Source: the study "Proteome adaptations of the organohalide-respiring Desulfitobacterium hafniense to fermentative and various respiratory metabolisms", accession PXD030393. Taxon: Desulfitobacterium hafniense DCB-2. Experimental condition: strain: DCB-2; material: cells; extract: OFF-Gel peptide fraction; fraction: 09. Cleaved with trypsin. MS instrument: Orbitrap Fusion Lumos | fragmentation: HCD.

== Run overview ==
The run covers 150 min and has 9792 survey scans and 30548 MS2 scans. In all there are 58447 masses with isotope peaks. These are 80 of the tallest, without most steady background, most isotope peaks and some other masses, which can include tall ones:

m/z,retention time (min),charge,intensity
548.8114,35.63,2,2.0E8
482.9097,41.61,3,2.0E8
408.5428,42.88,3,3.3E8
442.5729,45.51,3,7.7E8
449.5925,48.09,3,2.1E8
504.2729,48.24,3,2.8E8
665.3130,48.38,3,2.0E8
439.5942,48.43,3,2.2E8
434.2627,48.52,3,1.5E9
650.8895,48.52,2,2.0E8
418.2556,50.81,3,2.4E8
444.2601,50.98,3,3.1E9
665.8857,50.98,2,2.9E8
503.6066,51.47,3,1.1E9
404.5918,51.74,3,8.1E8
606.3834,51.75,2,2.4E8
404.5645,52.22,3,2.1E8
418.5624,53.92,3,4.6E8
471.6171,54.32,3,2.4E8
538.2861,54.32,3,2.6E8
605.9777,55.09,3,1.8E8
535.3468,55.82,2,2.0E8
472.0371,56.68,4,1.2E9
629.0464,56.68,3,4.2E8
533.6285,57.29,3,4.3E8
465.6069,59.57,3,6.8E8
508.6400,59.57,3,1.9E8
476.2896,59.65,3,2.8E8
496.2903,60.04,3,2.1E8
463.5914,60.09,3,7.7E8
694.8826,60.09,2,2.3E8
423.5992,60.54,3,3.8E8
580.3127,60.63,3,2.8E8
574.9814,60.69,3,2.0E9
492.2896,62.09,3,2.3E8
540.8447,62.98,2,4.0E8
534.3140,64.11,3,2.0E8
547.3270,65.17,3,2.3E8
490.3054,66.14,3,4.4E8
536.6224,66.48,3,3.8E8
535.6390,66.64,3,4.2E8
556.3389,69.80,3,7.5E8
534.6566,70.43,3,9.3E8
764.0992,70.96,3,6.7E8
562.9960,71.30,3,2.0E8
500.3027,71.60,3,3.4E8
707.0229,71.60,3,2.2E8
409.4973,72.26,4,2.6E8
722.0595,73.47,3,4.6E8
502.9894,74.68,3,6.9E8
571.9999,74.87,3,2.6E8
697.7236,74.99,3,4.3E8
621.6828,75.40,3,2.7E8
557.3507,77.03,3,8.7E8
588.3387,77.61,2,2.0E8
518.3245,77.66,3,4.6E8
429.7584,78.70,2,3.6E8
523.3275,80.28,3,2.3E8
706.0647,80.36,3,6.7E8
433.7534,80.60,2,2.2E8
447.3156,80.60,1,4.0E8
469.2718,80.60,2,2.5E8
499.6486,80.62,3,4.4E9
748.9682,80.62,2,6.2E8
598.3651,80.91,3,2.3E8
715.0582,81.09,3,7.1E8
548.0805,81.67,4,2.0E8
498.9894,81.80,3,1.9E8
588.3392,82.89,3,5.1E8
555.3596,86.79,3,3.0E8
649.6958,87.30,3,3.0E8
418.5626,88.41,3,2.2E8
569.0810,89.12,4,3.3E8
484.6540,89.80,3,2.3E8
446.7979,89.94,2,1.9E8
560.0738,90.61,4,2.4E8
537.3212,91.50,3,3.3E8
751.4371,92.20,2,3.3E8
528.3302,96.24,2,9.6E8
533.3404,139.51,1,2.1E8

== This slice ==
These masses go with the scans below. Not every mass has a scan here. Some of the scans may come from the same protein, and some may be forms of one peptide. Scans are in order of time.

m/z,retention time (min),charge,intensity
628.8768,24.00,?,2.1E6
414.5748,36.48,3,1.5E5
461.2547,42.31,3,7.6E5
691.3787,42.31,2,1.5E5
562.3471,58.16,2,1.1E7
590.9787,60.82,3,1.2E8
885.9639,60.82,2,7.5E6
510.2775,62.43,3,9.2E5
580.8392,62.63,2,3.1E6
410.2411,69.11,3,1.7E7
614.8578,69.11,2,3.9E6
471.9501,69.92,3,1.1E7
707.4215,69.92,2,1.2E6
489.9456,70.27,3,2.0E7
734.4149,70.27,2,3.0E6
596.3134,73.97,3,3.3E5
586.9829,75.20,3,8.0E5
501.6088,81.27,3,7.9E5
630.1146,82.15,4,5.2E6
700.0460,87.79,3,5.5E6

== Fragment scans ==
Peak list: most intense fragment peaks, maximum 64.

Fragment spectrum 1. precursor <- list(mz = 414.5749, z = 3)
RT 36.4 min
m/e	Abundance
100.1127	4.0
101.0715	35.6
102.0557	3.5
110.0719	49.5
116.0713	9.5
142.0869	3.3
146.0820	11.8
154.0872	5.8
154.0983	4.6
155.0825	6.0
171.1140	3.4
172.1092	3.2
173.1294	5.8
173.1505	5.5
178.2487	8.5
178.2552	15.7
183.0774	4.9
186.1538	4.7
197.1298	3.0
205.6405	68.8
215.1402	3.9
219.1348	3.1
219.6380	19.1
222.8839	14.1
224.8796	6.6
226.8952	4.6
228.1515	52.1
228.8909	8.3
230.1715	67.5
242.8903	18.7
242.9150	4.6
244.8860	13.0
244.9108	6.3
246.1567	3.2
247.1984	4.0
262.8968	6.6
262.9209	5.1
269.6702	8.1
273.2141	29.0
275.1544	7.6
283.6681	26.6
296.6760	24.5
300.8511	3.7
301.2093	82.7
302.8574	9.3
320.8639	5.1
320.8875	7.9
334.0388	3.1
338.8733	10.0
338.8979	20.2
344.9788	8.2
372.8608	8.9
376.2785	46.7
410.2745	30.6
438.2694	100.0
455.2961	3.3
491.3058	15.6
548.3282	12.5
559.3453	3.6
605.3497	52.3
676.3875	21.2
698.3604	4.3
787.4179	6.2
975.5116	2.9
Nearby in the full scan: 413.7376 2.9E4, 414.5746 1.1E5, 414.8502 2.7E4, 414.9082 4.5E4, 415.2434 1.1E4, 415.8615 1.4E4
Fragment matches: 101.0715 (imm. Q) | 110.0719 (imm. H) | 219.6380 (b(2) 2+) | 230.1715 (intact tag) | 246.1567 (y(2) 2+) | 273.2141 (a(1)) | 275.1544 (b(3)-NH3 2+) | 283.6681 (b(3) 2+) | 301.2093 (b(1)) | 376.2785 (y(1)) | 410.2745 (a(2)) | 438.2694 (b(2)) | 491.3058 (y(2)) | 548.3282 (y(3)) | 605.3497 (y(4)) | 676.3875 (y(5)) | 787.4179 (y(6)-NH3)
First choice: (tmt)-AHQAGGDK(tmt)
Confidence: 99%
Source protein: Ferredoxin (Dhaf_2795, B8FXA0)

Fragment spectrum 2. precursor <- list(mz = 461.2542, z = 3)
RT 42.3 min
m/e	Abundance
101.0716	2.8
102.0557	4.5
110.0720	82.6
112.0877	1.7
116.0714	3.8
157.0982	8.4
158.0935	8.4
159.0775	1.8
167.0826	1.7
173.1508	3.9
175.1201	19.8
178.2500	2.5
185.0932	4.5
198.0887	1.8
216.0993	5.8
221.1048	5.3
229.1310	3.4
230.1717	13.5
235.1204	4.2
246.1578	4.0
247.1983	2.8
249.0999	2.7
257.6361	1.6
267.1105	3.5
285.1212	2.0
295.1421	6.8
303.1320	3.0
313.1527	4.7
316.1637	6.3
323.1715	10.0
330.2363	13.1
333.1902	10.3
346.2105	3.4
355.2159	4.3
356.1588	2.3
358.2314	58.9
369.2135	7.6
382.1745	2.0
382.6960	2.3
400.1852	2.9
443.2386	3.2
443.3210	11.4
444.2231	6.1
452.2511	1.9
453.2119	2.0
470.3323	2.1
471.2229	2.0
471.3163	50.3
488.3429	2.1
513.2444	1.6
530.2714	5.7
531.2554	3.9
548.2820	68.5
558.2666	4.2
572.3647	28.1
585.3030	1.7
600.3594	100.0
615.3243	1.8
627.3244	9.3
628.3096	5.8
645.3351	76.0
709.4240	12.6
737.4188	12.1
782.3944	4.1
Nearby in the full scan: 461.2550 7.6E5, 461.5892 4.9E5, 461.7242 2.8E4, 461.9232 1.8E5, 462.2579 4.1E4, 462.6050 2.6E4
Fragment matches: 101.0716 (imm. Q) | 102.0557 (imm. E) | 110.0720 (imm. H) | 112.0877 (imm. R-NH3) | 157.0982 (int(PS-CO)) | 158.0935 (y(1)-NH3) | 159.0775 (int(SA)) | 167.0826 (int(PS-H2O)) | 175.1201 (y(1)) | 185.0932 (int(PS)) | 198.0887 (int(SQ-H2O)) | 216.0993 (int(SQ)) | 229.1310 (y(2)-NH3) | 230.1717 (intact tag) | 235.1204 (int(HP)) | 246.1578 (y(2)) | 249.0999 (int(EH-H2O)) | 267.1105 (int(EH)) | 285.1212 (int(SQS-H2O)) | 295.1421 (int(PSQ-H2O)) | 303.1320 (int(SQS)) | 313.1527 (int(PSQ)) | 316.1637 (y(3)-NH3) | 323.1715 (y(6) 2+) | 330.2363 (a(1)) | 333.1902 (y(3)) | 358.2314 (b(1)) | 369.2135 (b(4) 2+) | 382.6960 (y(7)-H2O 2+) | 400.1852 (int(PSQS)) | 443.2386 (y(4)-H2O) | 443.3210 (a(2)) | 444.2231 (y(4)-NH3) | 452.2511 (b(6)-H2O 2+) | 471.2229 (int(PSQSA)) | 471.3163 (b(2)) | 530.2714 (y(5)-H2O) | 531.2554 (y(5)-NH3) | 548.2820 (y(5)) | 572.3647 (a(3)) | 600.3594 (b(3)) | 627.3244 (y(6)-H2O) | 628.3096 (y(6)-NH3) | 645.3351 (y(6)) | 709.4240 (a(4)) | 737.4188 (b(4)) | 782.3944 (y(7))
First choice: (tmt)-QLEHPSQSAR
Confidence: 99%
Source protein: Ferredoxin (Dhaf_2795, B8FXA0)

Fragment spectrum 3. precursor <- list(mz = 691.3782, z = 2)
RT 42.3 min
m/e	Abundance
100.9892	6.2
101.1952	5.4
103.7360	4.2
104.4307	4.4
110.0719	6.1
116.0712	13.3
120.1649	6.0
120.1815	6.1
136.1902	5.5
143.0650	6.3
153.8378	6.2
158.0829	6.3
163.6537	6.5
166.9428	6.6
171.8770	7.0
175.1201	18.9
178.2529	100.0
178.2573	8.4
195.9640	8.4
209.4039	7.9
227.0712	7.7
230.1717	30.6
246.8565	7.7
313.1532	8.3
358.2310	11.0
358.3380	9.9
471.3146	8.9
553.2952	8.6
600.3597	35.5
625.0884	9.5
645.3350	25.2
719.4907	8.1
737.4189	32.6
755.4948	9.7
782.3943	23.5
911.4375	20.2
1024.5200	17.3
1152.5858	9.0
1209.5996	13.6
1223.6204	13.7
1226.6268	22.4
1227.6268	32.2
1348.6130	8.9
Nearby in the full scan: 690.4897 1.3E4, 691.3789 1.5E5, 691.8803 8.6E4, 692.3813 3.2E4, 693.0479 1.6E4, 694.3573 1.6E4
The same neutral mass as scan 2, at another charge and at about the same time. Recurring here: that scan's b(1), b(2), b(3), b(4), y(1), y(6) and y(7).
Fragment matches: 110.0719 (imm. H) | 175.1201 (y(1)) | 230.1717 (intact tag) | 313.1532 (int(PSQ)) | 358.2310 (b(1)) | 471.3146 (b(2)) | 600.3597 (b(3)) | 645.3350 (y(6)) | 737.4189 (b(4)) | 782.3943 (y(7)) | 911.4375 (y(8)) | 1024.5200 (y(9))
First choice: (tmt)-QLEHPSQSAR
Confidence: 99%
Source protein: Ferredoxin (Dhaf_2795, B8FXA0)

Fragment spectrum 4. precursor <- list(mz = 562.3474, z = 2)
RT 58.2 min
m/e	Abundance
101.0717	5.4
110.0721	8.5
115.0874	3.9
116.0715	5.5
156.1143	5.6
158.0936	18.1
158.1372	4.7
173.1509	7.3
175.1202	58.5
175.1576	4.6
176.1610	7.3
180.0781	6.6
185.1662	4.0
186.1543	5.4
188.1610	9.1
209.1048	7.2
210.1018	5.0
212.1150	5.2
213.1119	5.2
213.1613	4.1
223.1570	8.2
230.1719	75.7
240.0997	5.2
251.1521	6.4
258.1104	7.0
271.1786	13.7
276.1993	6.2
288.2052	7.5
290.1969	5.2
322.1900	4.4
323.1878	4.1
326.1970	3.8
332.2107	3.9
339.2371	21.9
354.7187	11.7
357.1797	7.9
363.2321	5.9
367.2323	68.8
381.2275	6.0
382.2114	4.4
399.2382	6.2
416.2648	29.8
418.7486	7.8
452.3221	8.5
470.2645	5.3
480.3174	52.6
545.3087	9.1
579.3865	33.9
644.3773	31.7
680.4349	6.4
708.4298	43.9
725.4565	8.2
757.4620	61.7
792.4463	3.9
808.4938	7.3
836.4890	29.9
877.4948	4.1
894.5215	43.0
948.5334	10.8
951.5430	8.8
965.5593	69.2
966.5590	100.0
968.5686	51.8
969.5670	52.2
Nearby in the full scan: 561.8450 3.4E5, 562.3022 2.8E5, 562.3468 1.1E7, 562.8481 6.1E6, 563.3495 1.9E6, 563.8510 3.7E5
Fragment matches: 101.0717 (imm. Q) | 110.0721 (imm. H) | 158.0936 (y(1)-NH3) | 175.1202 (y(1)) | 185.1662 (int(IV-CO)) | 213.1613 (int(IV)) | 230.1719 (intact tag) | 240.0997 (int(EQ-H2O)) | 258.1104 (int(EQ)) | 271.1786 (y(2)-NH3) | 288.2052 (y(2)) | 339.2371 (a(1)) | 354.7187 (b(4) 2+) | 357.1797 (int(VEQ)) | 367.2323 (b(1)) | 399.2382 (y(3)-NH3) | 416.2648 (y(3)) | 418.7486 (b(5) 2+) | 452.3221 (a(2)) | 470.2645 (int(IVEQ)) | 480.3174 (b(2)) | 545.3087 (y(4)) | 579.3865 (b(3)) | 644.3773 (y(5)) | 680.4349 (a(4)) | 708.4298 (b(4)) | 757.4620 (y(6)) | 808.4938 (a(5)) | 836.4890 (b(5))
First choice: (tmt)-HIVEQLR
Confidence: 99%
Source protein: DUF3842 family protein (Dhaf_3632, B8FQW2)

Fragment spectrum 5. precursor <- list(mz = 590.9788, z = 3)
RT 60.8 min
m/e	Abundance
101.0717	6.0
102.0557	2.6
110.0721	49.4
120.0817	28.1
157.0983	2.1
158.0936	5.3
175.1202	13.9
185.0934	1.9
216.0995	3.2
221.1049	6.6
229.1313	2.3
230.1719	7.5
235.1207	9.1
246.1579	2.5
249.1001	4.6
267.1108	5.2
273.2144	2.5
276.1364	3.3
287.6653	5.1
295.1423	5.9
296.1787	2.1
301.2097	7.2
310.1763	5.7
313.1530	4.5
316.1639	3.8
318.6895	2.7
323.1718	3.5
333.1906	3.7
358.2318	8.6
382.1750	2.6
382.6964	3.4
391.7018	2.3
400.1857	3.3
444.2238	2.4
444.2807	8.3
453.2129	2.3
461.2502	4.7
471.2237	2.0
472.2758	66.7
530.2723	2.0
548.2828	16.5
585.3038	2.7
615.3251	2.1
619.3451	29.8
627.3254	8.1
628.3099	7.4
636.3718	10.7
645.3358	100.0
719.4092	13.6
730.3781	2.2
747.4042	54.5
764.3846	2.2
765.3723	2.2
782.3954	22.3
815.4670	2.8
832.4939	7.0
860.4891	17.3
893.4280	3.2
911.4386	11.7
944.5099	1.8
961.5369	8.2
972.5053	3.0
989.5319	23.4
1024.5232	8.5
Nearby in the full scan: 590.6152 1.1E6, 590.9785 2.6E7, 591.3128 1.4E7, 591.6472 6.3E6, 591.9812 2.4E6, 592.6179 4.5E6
Compared with scan 3, this peptide measures about 389.17 Da heavier. Recurring here: scan 3's y(1), y(6), y(7), y(8) and y(9). Moved by the same mass: scan 3's b(1) to 747.4042 (b(5) here), b(2) to 860.4891 (b(6) here), b(3) to 989.5319 (b(7) here).
Fragment matches: 101.0717 (imm. Q) | 102.0557 (imm. E) | 110.0721 (imm. H) | 120.0817 (imm. F) | 157.0983 (int(PS-CO)) | 158.0936 (y(1)-NH3) | 175.1202 (y(1)) | 185.0934 (int(PS)) | 216.0995 (int(SQ)) | 229.1313 (y(2)-NH3) | 230.1719 (intact tag) | 235.1207 (int(HP)) | 246.1579 (y(2)) | 249.1001 (int(EH-H2O)) | 267.1108 (int(EH)) | 273.2144 (a(1)) | 276.1364 (int(FQ)) | 295.1423 (int(PSQ-H2O)) | 301.2097 (b(1)) | 313.1530 (int(PSQ)) | 316.1639 (y(3)-NH3) | 323.1718 (y(6) 2+) | 333.1906 (y(3)) | 358.2318 (b(2)) | 382.6964 (y(7)-H2O 2+) | 391.7018 (y(7) 2+) | 400.1857 (int(PSQS)) | 444.2238 (y(4)-NH3) | 444.2807 (a(3)) | 461.2502 (y(4)) | 471.2237 (int(PSQSA)) | 472.2758 (b(3)) | 530.2723 (y(5)-H2O) | 548.2828 (y(5)) | 585.3038 (p-NH3 3+) | 619.3451 (b(4)) | 627.3254 (y(6)-H2O) | 628.3099 (y(6)-NH3) | 645.3358 (y(6)) | 719.4092 (a(5)) | 730.3781 (b(5)-NH3) | 747.4042 (b(5)) | 764.3846 (y(7)-H2O) | 765.3723 (y(7)-NH3) | 782.3954 (y(7)) | 832.4939 (a(6)) | 860.4891 (b(6)) | 893.4280 (y(8)-H2O) | 911.4386 (y(8)) | 961.5369 (a(7)) | 972.5053 (b(7)-NH3) | 989.5319 (b(7)) | 1024.5232 (y(9))
First choice: (tmt)-AGNFQLEHPSQSAR
Confidence: 99%
Source protein: Ferredoxin (Dhaf_2795, B8FXA0)

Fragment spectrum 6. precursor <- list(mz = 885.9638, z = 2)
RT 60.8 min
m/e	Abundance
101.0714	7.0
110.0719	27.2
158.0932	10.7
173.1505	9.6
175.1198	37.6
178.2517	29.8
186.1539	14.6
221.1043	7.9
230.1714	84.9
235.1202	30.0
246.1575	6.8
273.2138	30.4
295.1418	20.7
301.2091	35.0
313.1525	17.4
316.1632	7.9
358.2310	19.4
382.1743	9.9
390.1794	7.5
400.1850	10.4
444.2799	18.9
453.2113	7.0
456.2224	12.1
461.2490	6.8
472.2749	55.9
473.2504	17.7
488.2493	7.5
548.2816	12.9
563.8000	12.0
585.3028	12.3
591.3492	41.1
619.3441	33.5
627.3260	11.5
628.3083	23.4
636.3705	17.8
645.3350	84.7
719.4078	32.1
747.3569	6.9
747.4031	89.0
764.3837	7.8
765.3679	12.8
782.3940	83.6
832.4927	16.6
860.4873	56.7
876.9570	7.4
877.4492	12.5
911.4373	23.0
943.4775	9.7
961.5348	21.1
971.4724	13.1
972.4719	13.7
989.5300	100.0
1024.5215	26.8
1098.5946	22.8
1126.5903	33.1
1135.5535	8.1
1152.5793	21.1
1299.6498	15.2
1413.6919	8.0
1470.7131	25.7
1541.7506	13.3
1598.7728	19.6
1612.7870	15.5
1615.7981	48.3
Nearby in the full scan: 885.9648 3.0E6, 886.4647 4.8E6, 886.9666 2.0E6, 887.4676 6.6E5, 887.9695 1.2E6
Same neutral mass as scan 5, in a different charge state and at about the same time. Recurring here: that scan's y(1), y(2), y(4), y(5), y(6), y(7), y(8) and y(9).
Fragment matches: 101.0714 (imm. Q) | 110.0719 (imm. H) | 158.0932 (y(1)-NH3) | 175.1198 (y(1)) | 230.1714 (intact tag) | 235.1202 (int(HP)) | 246.1575 (y(2)) | 273.2138 (a(1)) | 295.1418 (int(PSQ-H2O)) | 301.2091 (b(1)) | 313.1525 (int(PSQ)) | 316.1632 (y(3)-NH3) | 358.2310 (b(2)) | 390.1794 (int(NFQ)) | 400.1850 (int(PSQS)) | 444.2799 (a(3)) | 456.2224 (y(8) 2+) | 461.2490 (y(4)) | 472.2749 (b(3)) | 548.2816 (y(5)) | 563.8000 (b(8) 2+) | 591.3492 (a(4)) | 619.3441 (b(4)) | 627.3260 (y(6)-H2O) | 628.3083 (y(6)-NH3) | 645.3350 (y(6)) | 719.4078 (a(5)) | 747.4031 (b(5)) | 764.3837 (y(7)-H2O) | 765.3679 (y(7)-NH3) | 782.3940 (y(7)) | 832.4927 (a(6)) | 860.4873 (b(6)) | 876.9570 (p-H2O 2+) | 877.4492 (p-NH3 2+) | 911.4373 (y(8)) | 961.5348 (a(7)) | 989.5300 (b(7)) | 1024.5215 (y(9)) | 1098.5946 (a(8)) | 1126.5903 (b(8)) | 1135.5535 (y(10)-NH3) | 1152.5793 (y(10)) | 1299.6498 (y(11)) | 1413.6919 (y(12)) | 1470.7131 (y(13))
First choice: (tmt)-AGNFQLEHPSQSAR
Confidence: 99%
Source protein: Ferredoxin (Dhaf_2795, B8FXA0)

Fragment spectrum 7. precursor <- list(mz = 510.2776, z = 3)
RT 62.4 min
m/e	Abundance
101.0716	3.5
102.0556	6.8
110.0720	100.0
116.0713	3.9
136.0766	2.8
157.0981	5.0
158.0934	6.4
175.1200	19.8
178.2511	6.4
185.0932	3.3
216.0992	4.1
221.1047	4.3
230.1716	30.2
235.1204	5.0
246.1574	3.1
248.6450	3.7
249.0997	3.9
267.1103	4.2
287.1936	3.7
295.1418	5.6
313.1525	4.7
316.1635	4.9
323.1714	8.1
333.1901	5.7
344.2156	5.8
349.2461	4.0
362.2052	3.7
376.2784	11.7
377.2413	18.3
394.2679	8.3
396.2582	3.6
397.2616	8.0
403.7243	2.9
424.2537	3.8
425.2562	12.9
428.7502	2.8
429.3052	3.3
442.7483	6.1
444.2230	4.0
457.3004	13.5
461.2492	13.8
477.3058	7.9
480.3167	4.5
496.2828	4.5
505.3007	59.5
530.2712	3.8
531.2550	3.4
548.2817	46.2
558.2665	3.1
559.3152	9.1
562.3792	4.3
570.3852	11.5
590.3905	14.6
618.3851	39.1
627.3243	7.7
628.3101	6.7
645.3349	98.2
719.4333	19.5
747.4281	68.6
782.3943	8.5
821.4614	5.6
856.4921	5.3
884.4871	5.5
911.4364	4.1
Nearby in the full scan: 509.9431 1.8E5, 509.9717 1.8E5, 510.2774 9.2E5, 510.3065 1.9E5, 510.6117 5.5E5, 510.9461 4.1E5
Relative to scan 3, this peptide measures about 147.07 Da heavier. Recurring here: scan 3's y(1), y(6), y(7) and y(8). Shifted by that mass: scan 3's b(1) to 505.3007 (b(2) here), b(2) to 618.3851 (b(3) here), b(3) to 747.4281 (b(4) here), b(4) to 884.4871 (b(5) here).
Fragment matches: 101.0716 (imm. Q) | 102.0556 (imm. E) | 110.0720 (imm. H) | 157.0981 (int(PS-CO)) | 158.0934 (y(1)-NH3) | 175.1200 (y(1)) | 185.0932 (int(PS)) | 216.0992 (int(SQ)) | 230.1716 (intact tag) | 235.1204 (int(HP)) | 246.1574 (y(2)) | 249.0997 (int(EH-H2O)) | 267.1103 (int(EH)) | 295.1418 (int(PSQ-H2O)) | 313.1525 (int(PSQ)) | 316.1635 (y(3)-NH3) | 323.1714 (y(6) 2+) | 333.1901 (y(3)) | 349.2461 (a(1)) | 377.2413 (b(1)) | 442.7483 (b(5) 2+) | 444.2230 (y(4)-NH3) | 461.2492 (y(4)) | 477.3058 (a(2)) | 505.3007 (b(2)) | 530.2712 (y(5)-H2O) | 531.2550 (y(5)-NH3) | 548.2817 (y(5)) | 590.3905 (a(3)) | 618.3851 (b(3)) | 627.3243 (y(6)-H2O) | 628.3101 (y(6)-NH3) | 645.3349 (y(6)) | 719.4333 (a(4)) | 747.4281 (b(4)) | 782.3943 (y(7)) | 856.4921 (a(5)) | 884.4871 (b(5)) | 911.4364 (y(8))
First choice: (tmt)-FQLEHPSQSAR
Confidence: 99%
Source protein: Ferredoxin (Dhaf_2795, B8FXA0)

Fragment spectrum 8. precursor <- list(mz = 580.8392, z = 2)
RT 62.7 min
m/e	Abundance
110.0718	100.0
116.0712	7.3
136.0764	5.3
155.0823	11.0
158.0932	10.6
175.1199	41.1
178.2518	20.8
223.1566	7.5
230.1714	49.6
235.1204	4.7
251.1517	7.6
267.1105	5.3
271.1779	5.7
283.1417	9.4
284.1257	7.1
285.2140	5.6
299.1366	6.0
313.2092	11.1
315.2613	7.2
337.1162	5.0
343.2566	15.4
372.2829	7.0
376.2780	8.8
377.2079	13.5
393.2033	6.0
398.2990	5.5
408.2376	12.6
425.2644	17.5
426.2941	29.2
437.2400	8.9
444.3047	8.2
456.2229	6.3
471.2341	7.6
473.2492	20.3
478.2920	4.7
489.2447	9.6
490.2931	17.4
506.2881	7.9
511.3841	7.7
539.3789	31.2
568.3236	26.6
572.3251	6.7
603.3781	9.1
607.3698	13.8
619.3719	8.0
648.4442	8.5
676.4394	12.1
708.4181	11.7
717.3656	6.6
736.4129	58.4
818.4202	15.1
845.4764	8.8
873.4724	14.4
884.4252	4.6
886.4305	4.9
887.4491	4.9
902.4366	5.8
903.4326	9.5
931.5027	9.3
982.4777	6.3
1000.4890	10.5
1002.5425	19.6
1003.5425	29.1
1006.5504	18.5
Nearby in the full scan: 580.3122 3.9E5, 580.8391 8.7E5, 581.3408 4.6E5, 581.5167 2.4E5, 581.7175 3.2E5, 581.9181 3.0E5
Fragment matches: 110.0718 (imm. H) | 136.0764 (imm. Y) | 158.0932 (y(1)-NH3) | 175.1199 (y(1)) | 223.1566 (int(HL-CO)) | 230.1714 (intact tag) | 251.1517 (int(HL)) | 267.1105 (int(EH)) | 271.1779 (y(2)-NH3) | 315.2613 (a(1)) | 343.2566 (b(1)) | 408.2376 (y(3)-NH3) | 425.2644 (y(3)) | 426.2941 (b(2)-H2O) | 437.2400 (b(5) 2+) | 444.3047 (b(2)) | 572.3251 (p-NH3 2+) | 607.3698 (b(3)) | 708.4181 (a(4)) | 717.3656 (y(5)) | 736.4129 (b(4)) | 818.4202 (y(6)) | 845.4764 (a(5)) | 873.4724 (b(5))
First choice: (tmt)-LTYEHLR
Confidence: 99%
Source protein: GntR domain protein (Dhaf_4519, B8FWM2)

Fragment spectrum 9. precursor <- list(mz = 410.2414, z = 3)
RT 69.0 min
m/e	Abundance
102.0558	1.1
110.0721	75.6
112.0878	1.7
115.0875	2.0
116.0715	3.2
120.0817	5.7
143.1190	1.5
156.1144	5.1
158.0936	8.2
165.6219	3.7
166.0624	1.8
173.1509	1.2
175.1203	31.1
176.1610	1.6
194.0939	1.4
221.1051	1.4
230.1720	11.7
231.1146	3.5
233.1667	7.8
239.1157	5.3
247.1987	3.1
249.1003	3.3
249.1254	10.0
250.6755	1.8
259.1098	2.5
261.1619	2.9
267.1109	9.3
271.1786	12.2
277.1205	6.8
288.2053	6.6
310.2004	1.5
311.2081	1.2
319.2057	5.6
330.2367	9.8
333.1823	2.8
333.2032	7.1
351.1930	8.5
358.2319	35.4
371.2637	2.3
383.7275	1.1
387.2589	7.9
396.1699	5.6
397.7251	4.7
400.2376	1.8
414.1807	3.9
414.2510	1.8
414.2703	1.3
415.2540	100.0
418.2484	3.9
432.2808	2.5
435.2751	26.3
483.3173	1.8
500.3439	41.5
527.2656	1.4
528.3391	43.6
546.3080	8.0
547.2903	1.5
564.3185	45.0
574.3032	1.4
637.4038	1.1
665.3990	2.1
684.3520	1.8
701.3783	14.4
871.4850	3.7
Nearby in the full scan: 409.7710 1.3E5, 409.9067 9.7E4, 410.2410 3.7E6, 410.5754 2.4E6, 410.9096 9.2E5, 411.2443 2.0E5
Fragment matches: 102.0558 (imm. E) | 110.0721 (imm. H) | 112.0878 (imm. R-NH3) | 120.0817 (imm. F) | 158.0936 (y(1)-NH3) | 175.1203 (y(1)) | 230.1720 (intact tag) | 233.1667 (int(FL-CO)) | 239.1157 (int(HE-CO)) | 249.1003 (int(HE-H2O)) | 249.1254 (int(EF-CO)) | 259.1098 (int(EF-H2O)) | 261.1619 (int(FL)) | 267.1109 (int(HE)) | 271.1786 (y(2)-NH3) | 277.1205 (int(EF)) | 288.2053 (y(2)) | 330.2367 (a(1)) | 333.2032 (b(4) 2+) | 351.1930 (y(5) 2+) | 358.2319 (b(1)) | 387.2589 (a(2)) | 396.1699 (int(HEF-H2O)) | 397.7251 (b(5) 2+) | 414.1807 (int(HEF)) | 415.2540 (b(2)) | 418.2484 (y(3)-NH3) | 435.2751 (y(3)) | 500.3439 (a(3)) | 527.2656 (int(IHEF)) | 528.3391 (b(3)) | 546.3080 (y(4)-H2O) | 547.2903 (y(4)-NH3) | 564.3185 (y(4)) | 637.4038 (a(4)) | 665.3990 (b(4)) | 684.3520 (y(5)-NH3) | 701.3783 (y(5)) | 871.4850 (y(7))
First choice: (tmt)-QGIHEFLR
Confidence: 99%
Source protein: Endonuclease MutS2 (mutS2, B8G0M9)

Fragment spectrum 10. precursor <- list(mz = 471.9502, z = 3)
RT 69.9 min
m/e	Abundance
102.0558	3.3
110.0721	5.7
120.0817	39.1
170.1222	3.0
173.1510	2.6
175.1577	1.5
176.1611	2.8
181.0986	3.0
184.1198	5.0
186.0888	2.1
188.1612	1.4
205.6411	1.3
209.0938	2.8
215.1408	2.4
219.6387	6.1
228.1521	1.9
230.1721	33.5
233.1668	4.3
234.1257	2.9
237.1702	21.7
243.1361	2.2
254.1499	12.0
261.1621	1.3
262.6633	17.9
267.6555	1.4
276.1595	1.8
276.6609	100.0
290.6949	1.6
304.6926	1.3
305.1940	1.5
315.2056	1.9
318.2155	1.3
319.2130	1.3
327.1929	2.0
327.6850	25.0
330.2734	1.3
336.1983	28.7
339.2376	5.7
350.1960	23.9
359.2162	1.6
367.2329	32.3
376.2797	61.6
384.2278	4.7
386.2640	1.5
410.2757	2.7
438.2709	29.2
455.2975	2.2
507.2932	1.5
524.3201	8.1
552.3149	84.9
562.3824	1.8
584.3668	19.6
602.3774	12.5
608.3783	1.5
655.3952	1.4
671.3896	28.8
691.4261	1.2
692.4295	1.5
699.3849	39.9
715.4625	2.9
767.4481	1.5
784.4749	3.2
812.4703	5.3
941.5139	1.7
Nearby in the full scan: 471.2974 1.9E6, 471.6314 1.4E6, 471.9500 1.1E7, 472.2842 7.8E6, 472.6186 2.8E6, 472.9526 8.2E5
Fragment matches: 102.0558 (imm. E) | 110.0721 (imm. H) | 120.0817 (imm. F) | 184.1198 (b(1) 2+) | 186.0888 (int(AN)) | 215.1408 (int(LE-CO)) | 219.6387 (b(2) 2+) | 230.1721 (intact tag) | 233.1668 (int(FL-CO)) | 237.1702 (y(2) 2+) | 243.1361 (int(LE)) | 261.1621 (int(FL)) | 267.6555 (b(3)-H2O 2+) | 276.6609 (b(3) 2+) | 339.2376 (a(1)) | 350.1960 (b(4) 2+) | 367.2329 (b(1)) | 376.2797 (y(1)) | 410.2757 (a(2)) | 438.2709 (b(2)) | 524.3201 (a(3)) | 552.3149 (b(3)) | 584.3668 (y(3)-H2O) | 602.3774 (y(3)) | 671.3896 (a(4)) | 699.3849 (b(4)) | 715.4625 (y(4)) | 784.4749 (a(5)) | 812.4703 (b(5)) | 941.5139 (b(6))
First choice: (tmt)-HANFLEPK(tmt)
Confidence: 99%
Source protein: Gamma-glutamyltransferase (Dhaf_3867, B8FS95)

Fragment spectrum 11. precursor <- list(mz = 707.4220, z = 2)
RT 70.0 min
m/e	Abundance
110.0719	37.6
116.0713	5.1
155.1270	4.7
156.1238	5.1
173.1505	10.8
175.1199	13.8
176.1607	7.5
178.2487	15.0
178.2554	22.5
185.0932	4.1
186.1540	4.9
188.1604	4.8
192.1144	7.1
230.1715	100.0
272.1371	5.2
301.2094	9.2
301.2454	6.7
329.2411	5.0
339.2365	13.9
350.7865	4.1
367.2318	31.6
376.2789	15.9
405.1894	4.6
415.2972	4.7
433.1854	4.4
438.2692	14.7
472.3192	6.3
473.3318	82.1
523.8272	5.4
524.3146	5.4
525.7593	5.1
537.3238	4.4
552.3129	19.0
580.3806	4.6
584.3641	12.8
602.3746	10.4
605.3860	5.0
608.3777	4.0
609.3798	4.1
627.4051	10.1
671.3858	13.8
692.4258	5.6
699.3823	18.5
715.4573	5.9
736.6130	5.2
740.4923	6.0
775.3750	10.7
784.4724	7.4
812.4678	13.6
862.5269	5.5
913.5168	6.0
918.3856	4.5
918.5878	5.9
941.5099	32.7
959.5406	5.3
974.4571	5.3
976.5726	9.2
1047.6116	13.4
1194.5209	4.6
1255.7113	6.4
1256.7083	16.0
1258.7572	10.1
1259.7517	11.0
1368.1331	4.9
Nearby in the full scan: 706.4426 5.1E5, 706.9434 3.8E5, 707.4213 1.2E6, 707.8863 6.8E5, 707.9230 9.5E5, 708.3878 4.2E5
Same neutral mass as scan 10, at another charge and at about the same time. Shared peaks include that scan's b(2), b(3), b(4), b(5), b(6), y(1), y(3) and y(4).
Fragment matches: 110.0719 (imm. H) | 230.1715 (intact tag) | 339.2365 (a(1)) | 367.2318 (b(1)) | 376.2789 (y(1)) | 438.2692 (b(2)) | 473.3318 (y(2)) | 524.3146 (y(7) 2+) | 552.3129 (b(3)) | 584.3641 (y(3)-H2O) | 602.3746 (y(3)) | 671.3858 (a(4)) | 699.3823 (b(4)) | 715.4573 (y(4)) | 784.4724 (a(5)) | 812.4678 (b(5)) | 862.5269 (y(5)) | 913.5168 (a(6)) | 941.5099 (b(6)) | 959.5406 (y(6)-NH3) | 976.5726 (y(6)) | 1047.6116 (y(7))
First choice: (tmt)-HANFLEPK(tmt)
Confidence: 99%
Source protein: Gamma-glutamyltransferase (Dhaf_3867, B8FS95)

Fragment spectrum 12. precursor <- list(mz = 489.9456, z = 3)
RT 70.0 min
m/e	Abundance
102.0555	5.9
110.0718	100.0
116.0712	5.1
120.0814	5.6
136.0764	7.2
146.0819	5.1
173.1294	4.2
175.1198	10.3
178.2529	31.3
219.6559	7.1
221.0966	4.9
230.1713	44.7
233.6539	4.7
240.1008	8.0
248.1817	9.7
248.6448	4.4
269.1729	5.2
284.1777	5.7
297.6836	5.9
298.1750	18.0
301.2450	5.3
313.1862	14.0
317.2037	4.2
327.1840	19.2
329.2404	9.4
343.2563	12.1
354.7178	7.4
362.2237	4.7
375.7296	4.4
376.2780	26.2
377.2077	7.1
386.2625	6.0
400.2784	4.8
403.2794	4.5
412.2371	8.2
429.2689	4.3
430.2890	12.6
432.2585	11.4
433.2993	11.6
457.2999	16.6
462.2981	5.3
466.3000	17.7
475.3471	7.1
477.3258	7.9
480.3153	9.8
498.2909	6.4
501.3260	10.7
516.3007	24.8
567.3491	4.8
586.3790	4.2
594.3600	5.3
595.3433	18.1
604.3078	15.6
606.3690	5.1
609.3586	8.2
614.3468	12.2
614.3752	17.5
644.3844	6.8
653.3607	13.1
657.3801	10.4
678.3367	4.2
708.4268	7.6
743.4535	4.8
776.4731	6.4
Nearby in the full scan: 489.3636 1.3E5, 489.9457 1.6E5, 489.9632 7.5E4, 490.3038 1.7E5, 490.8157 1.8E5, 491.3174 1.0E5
Fragment matches: 110.0718 (imm. H) | 175.1198 (y(1)) | 230.1713 (intact tag) | 298.1750 (int(LPS)) | 317.2037 (b(1)) | 430.2890 (b(2)) | 432.2585 (y(4)) | 586.3790 (a(4)) | 604.3078 (y(6)) | 614.3752 (b(4))
First choice: (tmt)-SLPSHIGDGLSR
Confidence: 99%
Source protein: Gamma-glutamyltransferase (Dhaf_3867, B8FS95)

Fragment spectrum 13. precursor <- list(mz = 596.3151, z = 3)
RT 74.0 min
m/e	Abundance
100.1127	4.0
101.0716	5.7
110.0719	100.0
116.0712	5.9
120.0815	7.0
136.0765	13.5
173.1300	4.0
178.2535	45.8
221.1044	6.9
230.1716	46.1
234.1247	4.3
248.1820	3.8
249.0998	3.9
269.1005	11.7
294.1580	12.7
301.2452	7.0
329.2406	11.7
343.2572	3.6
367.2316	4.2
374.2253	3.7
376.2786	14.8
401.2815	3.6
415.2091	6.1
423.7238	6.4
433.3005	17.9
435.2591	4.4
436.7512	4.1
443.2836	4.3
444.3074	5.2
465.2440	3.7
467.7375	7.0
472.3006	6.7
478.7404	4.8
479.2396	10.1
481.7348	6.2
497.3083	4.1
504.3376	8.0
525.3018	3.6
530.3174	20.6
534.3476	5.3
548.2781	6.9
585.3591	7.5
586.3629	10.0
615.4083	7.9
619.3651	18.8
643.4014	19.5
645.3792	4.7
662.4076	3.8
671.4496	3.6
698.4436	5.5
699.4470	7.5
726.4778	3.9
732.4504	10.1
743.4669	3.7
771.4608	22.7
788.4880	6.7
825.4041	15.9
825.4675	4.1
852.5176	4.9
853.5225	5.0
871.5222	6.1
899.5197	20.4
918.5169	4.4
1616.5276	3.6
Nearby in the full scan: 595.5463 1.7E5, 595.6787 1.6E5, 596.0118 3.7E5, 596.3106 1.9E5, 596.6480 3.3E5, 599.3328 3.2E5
Fragment matches: 101.0716 (imm. Q) | 110.0719 (imm. H) | 120.0815 (imm. F) | 136.0765 (imm. Y) | 230.1716 (intact tag) | 376.2786 (y(1)) | 433.3005 (y(2)) | 481.7348 (b(5) 2+) | 534.3476 (y(3)) | 645.3792 (y(4)-NH3) | 662.4076 (y(4)) | 825.4041 (b(4)) | 825.4675 (y(5))
First choice: (tmt)-FW(diox)TEHYQTGK(tmt)
Confidence: 70%
Source protein: Transcriptional regulator, AraC family (Dhaf_0011, B8FXX5), if the peptide is right

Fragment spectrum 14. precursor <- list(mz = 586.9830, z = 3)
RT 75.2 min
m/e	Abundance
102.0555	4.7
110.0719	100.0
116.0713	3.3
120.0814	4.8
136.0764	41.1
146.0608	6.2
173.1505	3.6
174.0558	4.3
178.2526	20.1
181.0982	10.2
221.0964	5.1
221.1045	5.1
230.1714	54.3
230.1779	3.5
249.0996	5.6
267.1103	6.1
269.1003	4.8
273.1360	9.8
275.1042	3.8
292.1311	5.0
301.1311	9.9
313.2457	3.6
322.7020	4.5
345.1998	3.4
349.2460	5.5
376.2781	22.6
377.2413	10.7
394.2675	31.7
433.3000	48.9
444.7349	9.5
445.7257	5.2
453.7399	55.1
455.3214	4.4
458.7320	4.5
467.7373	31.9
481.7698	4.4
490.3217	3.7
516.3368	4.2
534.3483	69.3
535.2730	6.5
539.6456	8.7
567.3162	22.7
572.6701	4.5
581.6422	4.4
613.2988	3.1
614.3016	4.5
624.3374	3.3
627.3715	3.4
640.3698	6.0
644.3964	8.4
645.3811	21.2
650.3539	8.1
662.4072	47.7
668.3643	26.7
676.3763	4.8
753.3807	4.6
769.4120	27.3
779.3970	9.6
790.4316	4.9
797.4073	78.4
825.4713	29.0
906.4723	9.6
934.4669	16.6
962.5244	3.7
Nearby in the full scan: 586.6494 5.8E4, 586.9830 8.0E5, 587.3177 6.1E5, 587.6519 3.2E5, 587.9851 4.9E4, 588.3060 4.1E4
Fragment matches: 102.0555 (imm. E) | 110.0719 (imm. H) | 120.0814 (imm. F) | 136.0764 (imm. Y) | 230.1714 (intact tag) | 249.0996 (int(EH-H2O)) | 267.1103 (int(EH)) | 273.1360 (int(HY-CO)) | 292.1311 (int(W(kyn)T)) | 301.1311 (int(HY)) | 322.7020 (y(4)-H2O 2+) | 349.2460 (a(1)) | 376.2781 (y(1)) | 377.2413 (b(1)) | 433.3000 (y(2)) | 458.7320 (b(5)-H2O 2+) | 467.7373 (b(5) 2+) | 481.7698 (y(6) 2+) | 516.3368 (y(3)-H2O) | 534.3483 (y(3)) | 567.3162 (b(2)) | 613.2988 (b(7) 2+) | 640.3698 (a(3)) | 644.3964 (y(4)-H2O) | 645.3811 (y(4)-NH3) | 650.3539 (b(3)-H2O) | 662.4072 (y(4)) | 668.3643 (b(3)) | 769.4120 (a(4)) | 779.3970 (b(4)-H2O) | 797.4073 (b(4)) | 825.4713 (y(5)) | 906.4723 (a(5)) | 934.4669 (b(5)) | 962.5244 (y(6))
First choice: (tmt)-FW(kyn)TEHYQTGK(tmt)
Confidence: 90%
Source protein: Transcriptional regulator, AraC family (Dhaf_0011, B8FXX5)

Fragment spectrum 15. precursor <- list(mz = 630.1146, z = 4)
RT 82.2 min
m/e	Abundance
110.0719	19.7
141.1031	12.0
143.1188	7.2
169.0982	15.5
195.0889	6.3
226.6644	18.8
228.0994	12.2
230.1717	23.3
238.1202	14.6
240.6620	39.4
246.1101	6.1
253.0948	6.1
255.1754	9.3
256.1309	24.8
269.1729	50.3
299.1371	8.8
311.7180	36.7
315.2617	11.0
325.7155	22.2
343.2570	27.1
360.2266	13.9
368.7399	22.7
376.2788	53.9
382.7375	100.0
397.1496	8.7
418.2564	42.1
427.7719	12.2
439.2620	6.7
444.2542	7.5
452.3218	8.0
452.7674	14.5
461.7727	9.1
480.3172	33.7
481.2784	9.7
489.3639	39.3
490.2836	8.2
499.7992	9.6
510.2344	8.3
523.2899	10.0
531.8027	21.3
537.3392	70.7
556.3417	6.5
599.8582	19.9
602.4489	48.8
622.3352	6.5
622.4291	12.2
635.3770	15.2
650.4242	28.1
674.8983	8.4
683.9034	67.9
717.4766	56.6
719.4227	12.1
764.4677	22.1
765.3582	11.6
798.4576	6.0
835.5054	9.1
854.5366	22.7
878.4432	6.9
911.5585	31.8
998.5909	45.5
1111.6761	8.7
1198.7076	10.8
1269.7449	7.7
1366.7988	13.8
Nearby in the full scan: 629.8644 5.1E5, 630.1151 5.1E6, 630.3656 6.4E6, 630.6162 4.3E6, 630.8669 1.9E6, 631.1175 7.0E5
Fragment matches: 110.0719 (imm. H) | 141.1031 (int(AP-CO)) | 169.0982 (int(AP)) | 195.0889 (int(HG)) | 228.0994 (int(SGT-H2O)) | 230.1717 (intact tag) | 238.1202 (int(PAS-H2O)) | 240.6620 (b(2) 2+) | 246.1101 (int(SGT)) | 253.0948 (int(HD)) | 256.1309 (int(PAS)) | 269.1729 (b(3) 2+) | 315.2617 (a(1)) | 325.7155 (b(4) 2+) | 343.2570 (b(1)) | 376.2788 (y(1)) | 382.7375 (b(5) 2+) | 397.1496 (int(SGHD)) | 418.2564 (b(6) 2+) | 427.7719 (y(5) 2+) | 452.3218 (a(2)) | 452.7674 (b(7)-H2O 2+) | 461.7727 (b(7) 2+) | 480.3172 (b(2)) | 481.2784 (b(8)-H2O 2+) | 489.3639 (y(2)) | 490.2836 (b(8) 2+) | 499.7992 (y(7) 2+) | 531.8027 (b(9)-H2O 2+) | 537.3392 (b(3)) | 556.3417 (y(8) 2+) | 599.8582 (y(9) 2+) | 602.4489 (y(3)) | 622.4291 (a(4)) | 635.3770 (y(10) 2+) | 650.4242 (b(4)) | 674.8983 (y(11)-H2O 2+) | 683.9034 (y(11) 2+) | 717.4766 (y(4)) | 719.4227 (y(12) 2+) | 764.4677 (b(5)) | 798.4576 (y(14) 2+) | 835.5054 (b(6)) | 854.5366 (y(5)) | 911.5585 (y(6)) | 998.5909 (y(7)) | 1111.6761 (y(8)) | 1198.7076 (y(9)) | 1269.7449 (y(10)) | 1366.7988 (y(11))
First choice: (tmt)-LHGLNASGTAPASLSGHDLIK(tmt)
Confidence: 99%
Source protein: Gamma-glutamyltransferase (Dhaf_3867, B8FS95)

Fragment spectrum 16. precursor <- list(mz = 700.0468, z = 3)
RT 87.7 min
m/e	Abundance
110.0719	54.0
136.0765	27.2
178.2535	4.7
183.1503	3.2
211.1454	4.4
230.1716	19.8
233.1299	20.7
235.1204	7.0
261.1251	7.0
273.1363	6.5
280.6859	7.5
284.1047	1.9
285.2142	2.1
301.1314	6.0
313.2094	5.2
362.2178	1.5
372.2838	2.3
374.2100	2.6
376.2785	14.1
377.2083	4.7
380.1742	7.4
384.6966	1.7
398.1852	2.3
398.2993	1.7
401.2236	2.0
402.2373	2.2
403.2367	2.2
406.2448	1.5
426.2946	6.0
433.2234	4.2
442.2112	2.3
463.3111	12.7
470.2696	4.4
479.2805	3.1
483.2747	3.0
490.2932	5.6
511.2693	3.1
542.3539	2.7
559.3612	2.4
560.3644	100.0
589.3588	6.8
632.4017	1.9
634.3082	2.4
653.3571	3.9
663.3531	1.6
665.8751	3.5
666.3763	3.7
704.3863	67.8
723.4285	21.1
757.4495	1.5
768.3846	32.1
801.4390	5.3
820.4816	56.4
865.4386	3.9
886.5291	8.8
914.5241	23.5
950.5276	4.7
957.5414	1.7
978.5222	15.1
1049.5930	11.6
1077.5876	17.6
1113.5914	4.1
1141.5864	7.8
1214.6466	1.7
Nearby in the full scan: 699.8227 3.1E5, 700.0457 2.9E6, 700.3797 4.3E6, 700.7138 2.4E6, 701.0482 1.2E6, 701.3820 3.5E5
Fragment matches: 110.0719 (imm. H) | 136.0765 (imm. Y) | 183.1503 (int(PL-CO)) | 211.1454 (int(PL)) | 230.1716 (intact tag) | 233.1299 (int(PY-CO)) | 235.1204 (int(HP)) | 261.1251 (int(PY)) | 273.1363 (int(YH-CO)) | 280.6859 (y(3) 2+) | 301.1314 (int(YH)) | 362.2178 (y(4) 2+) | 374.2100 (int(PLY)) | 376.2785 (y(1)) | 377.2083 (b(1)) | 398.1852 (int(YHP)) | 426.2946 (b(2)-CH4SO) | 463.3111 (y(2)) | 470.2696 (y(6)-H2O 2+) | 490.2932 (b(2)) | 511.2693 (int(PLYH)) | 542.3539 (y(3)-H2O) | 560.3644 (y(3)) | 589.3588 (b(3)-CH4SO) | 653.3571 (b(3)) | 665.8751 (y(9) 2+) | 666.3763 (y(9) 2+ M+1) | 704.3863 (b(4)-CH4SO) | 723.4285 (y(4)) | 768.3846 (b(4)) | 801.4390 (b(5)-CH4SO) | 820.4816 (y(5)) | 865.4386 (b(5)) | 914.5241 (b(6)-CH4SO) | 950.5276 (a(6)) | 957.5414 (y(6)) | 978.5222 (b(6)) | 1077.5876 (b(7)-CH4SO) | 1113.5914 (a(7)) | 1141.5864 (b(7)) | 1214.6466 (b(8)-CH4SO)
First choice: (tmt)-M(ox)LYDPLYHPYPSK(tmt)
Confidence: 99%
Source protein: Gamma-glutamyltransferase (Dhaf_3867, B8FS95)

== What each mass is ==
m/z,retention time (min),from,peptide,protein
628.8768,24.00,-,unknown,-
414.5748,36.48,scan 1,(tmt)-AHQAGGDK(tmt),Ferredoxin (B8FXA0)
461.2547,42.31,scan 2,(tmt)-QLEHPSQSAR,Ferredoxin (B8FXA0)
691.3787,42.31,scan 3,(tmt)-QLEHPSQSAR,Ferredoxin (B8FXA0)
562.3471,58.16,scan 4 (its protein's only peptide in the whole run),(tmt)-HIVEQLR,DUF3842 family protein (B8FQW2) (rests on one peptide)
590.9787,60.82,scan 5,(tmt)-AGNFQLEHPSQSAR,Ferredoxin (B8FXA0)
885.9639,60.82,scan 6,(tmt)-AGNFQLEHPSQSAR,Ferredoxin (B8FXA0)
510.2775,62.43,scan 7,(tmt)-FQLEHPSQSAR,Ferredoxin (B8FXA0)
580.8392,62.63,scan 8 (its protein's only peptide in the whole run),(tmt)-LTYEHLR,GntR domain protein (B8FWM2) (rests on one peptide)
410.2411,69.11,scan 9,(tmt)-QGIHEFLR,mutS2
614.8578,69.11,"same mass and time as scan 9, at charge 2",(tmt)-QGIHEFLR,mutS2
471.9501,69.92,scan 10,(tmt)-HANFLEPK(tmt),Gamma-glutamyltransferase (B8FS95)
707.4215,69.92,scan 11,(tmt)-HANFLEPK(tmt),Gamma-glutamyltransferase (B8FS95)
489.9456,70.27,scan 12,(tmt)-SLPSHIGDGLSR,Gamma-glutamyltransferase (B8FS95)
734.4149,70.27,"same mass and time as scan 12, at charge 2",(tmt)-SLPSHIGDGLSR,Gamma-glutamyltransferase (B8FS95)
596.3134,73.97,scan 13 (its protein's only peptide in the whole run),(tmt)-FW(diox)TEHYQTGK(tmt) (uncertain),"Transcriptional regulator, AraC family (B8FXX5), if the peptide is right (rests on one peptide)"
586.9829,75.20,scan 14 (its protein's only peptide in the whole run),(tmt)-FW(kyn)TEHYQTGK(tmt),"Transcriptional regulator, AraC family (B8FXX5) (rests on one peptide)"
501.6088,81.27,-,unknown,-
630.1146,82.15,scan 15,(tmt)-LHGLNASGTAPASLSGHDLIK(tmt),Gamma-glutamyltransferase (B8FS95)
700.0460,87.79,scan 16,(tmt)-M(ox)LYDPLYHPYPSK(tmt),Gamma-glutamyltransferase (B8FS95)

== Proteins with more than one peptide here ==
- Scans 1, 2, 3, 5, 6 and 7: 4 peptides of Ferredoxin (Dhaf_2795, B8FXA0). These scans cover residues 467-480 and 495-502 of its 638 residues.
- Scans 10, 11, 12, 15 and 16: 4 peptides of Gamma-glutamyltransferase (Dhaf_3867, B8FS95). These scans cover residues 1-13, 80-100, 404-411 and 481-492 of its 535 residues.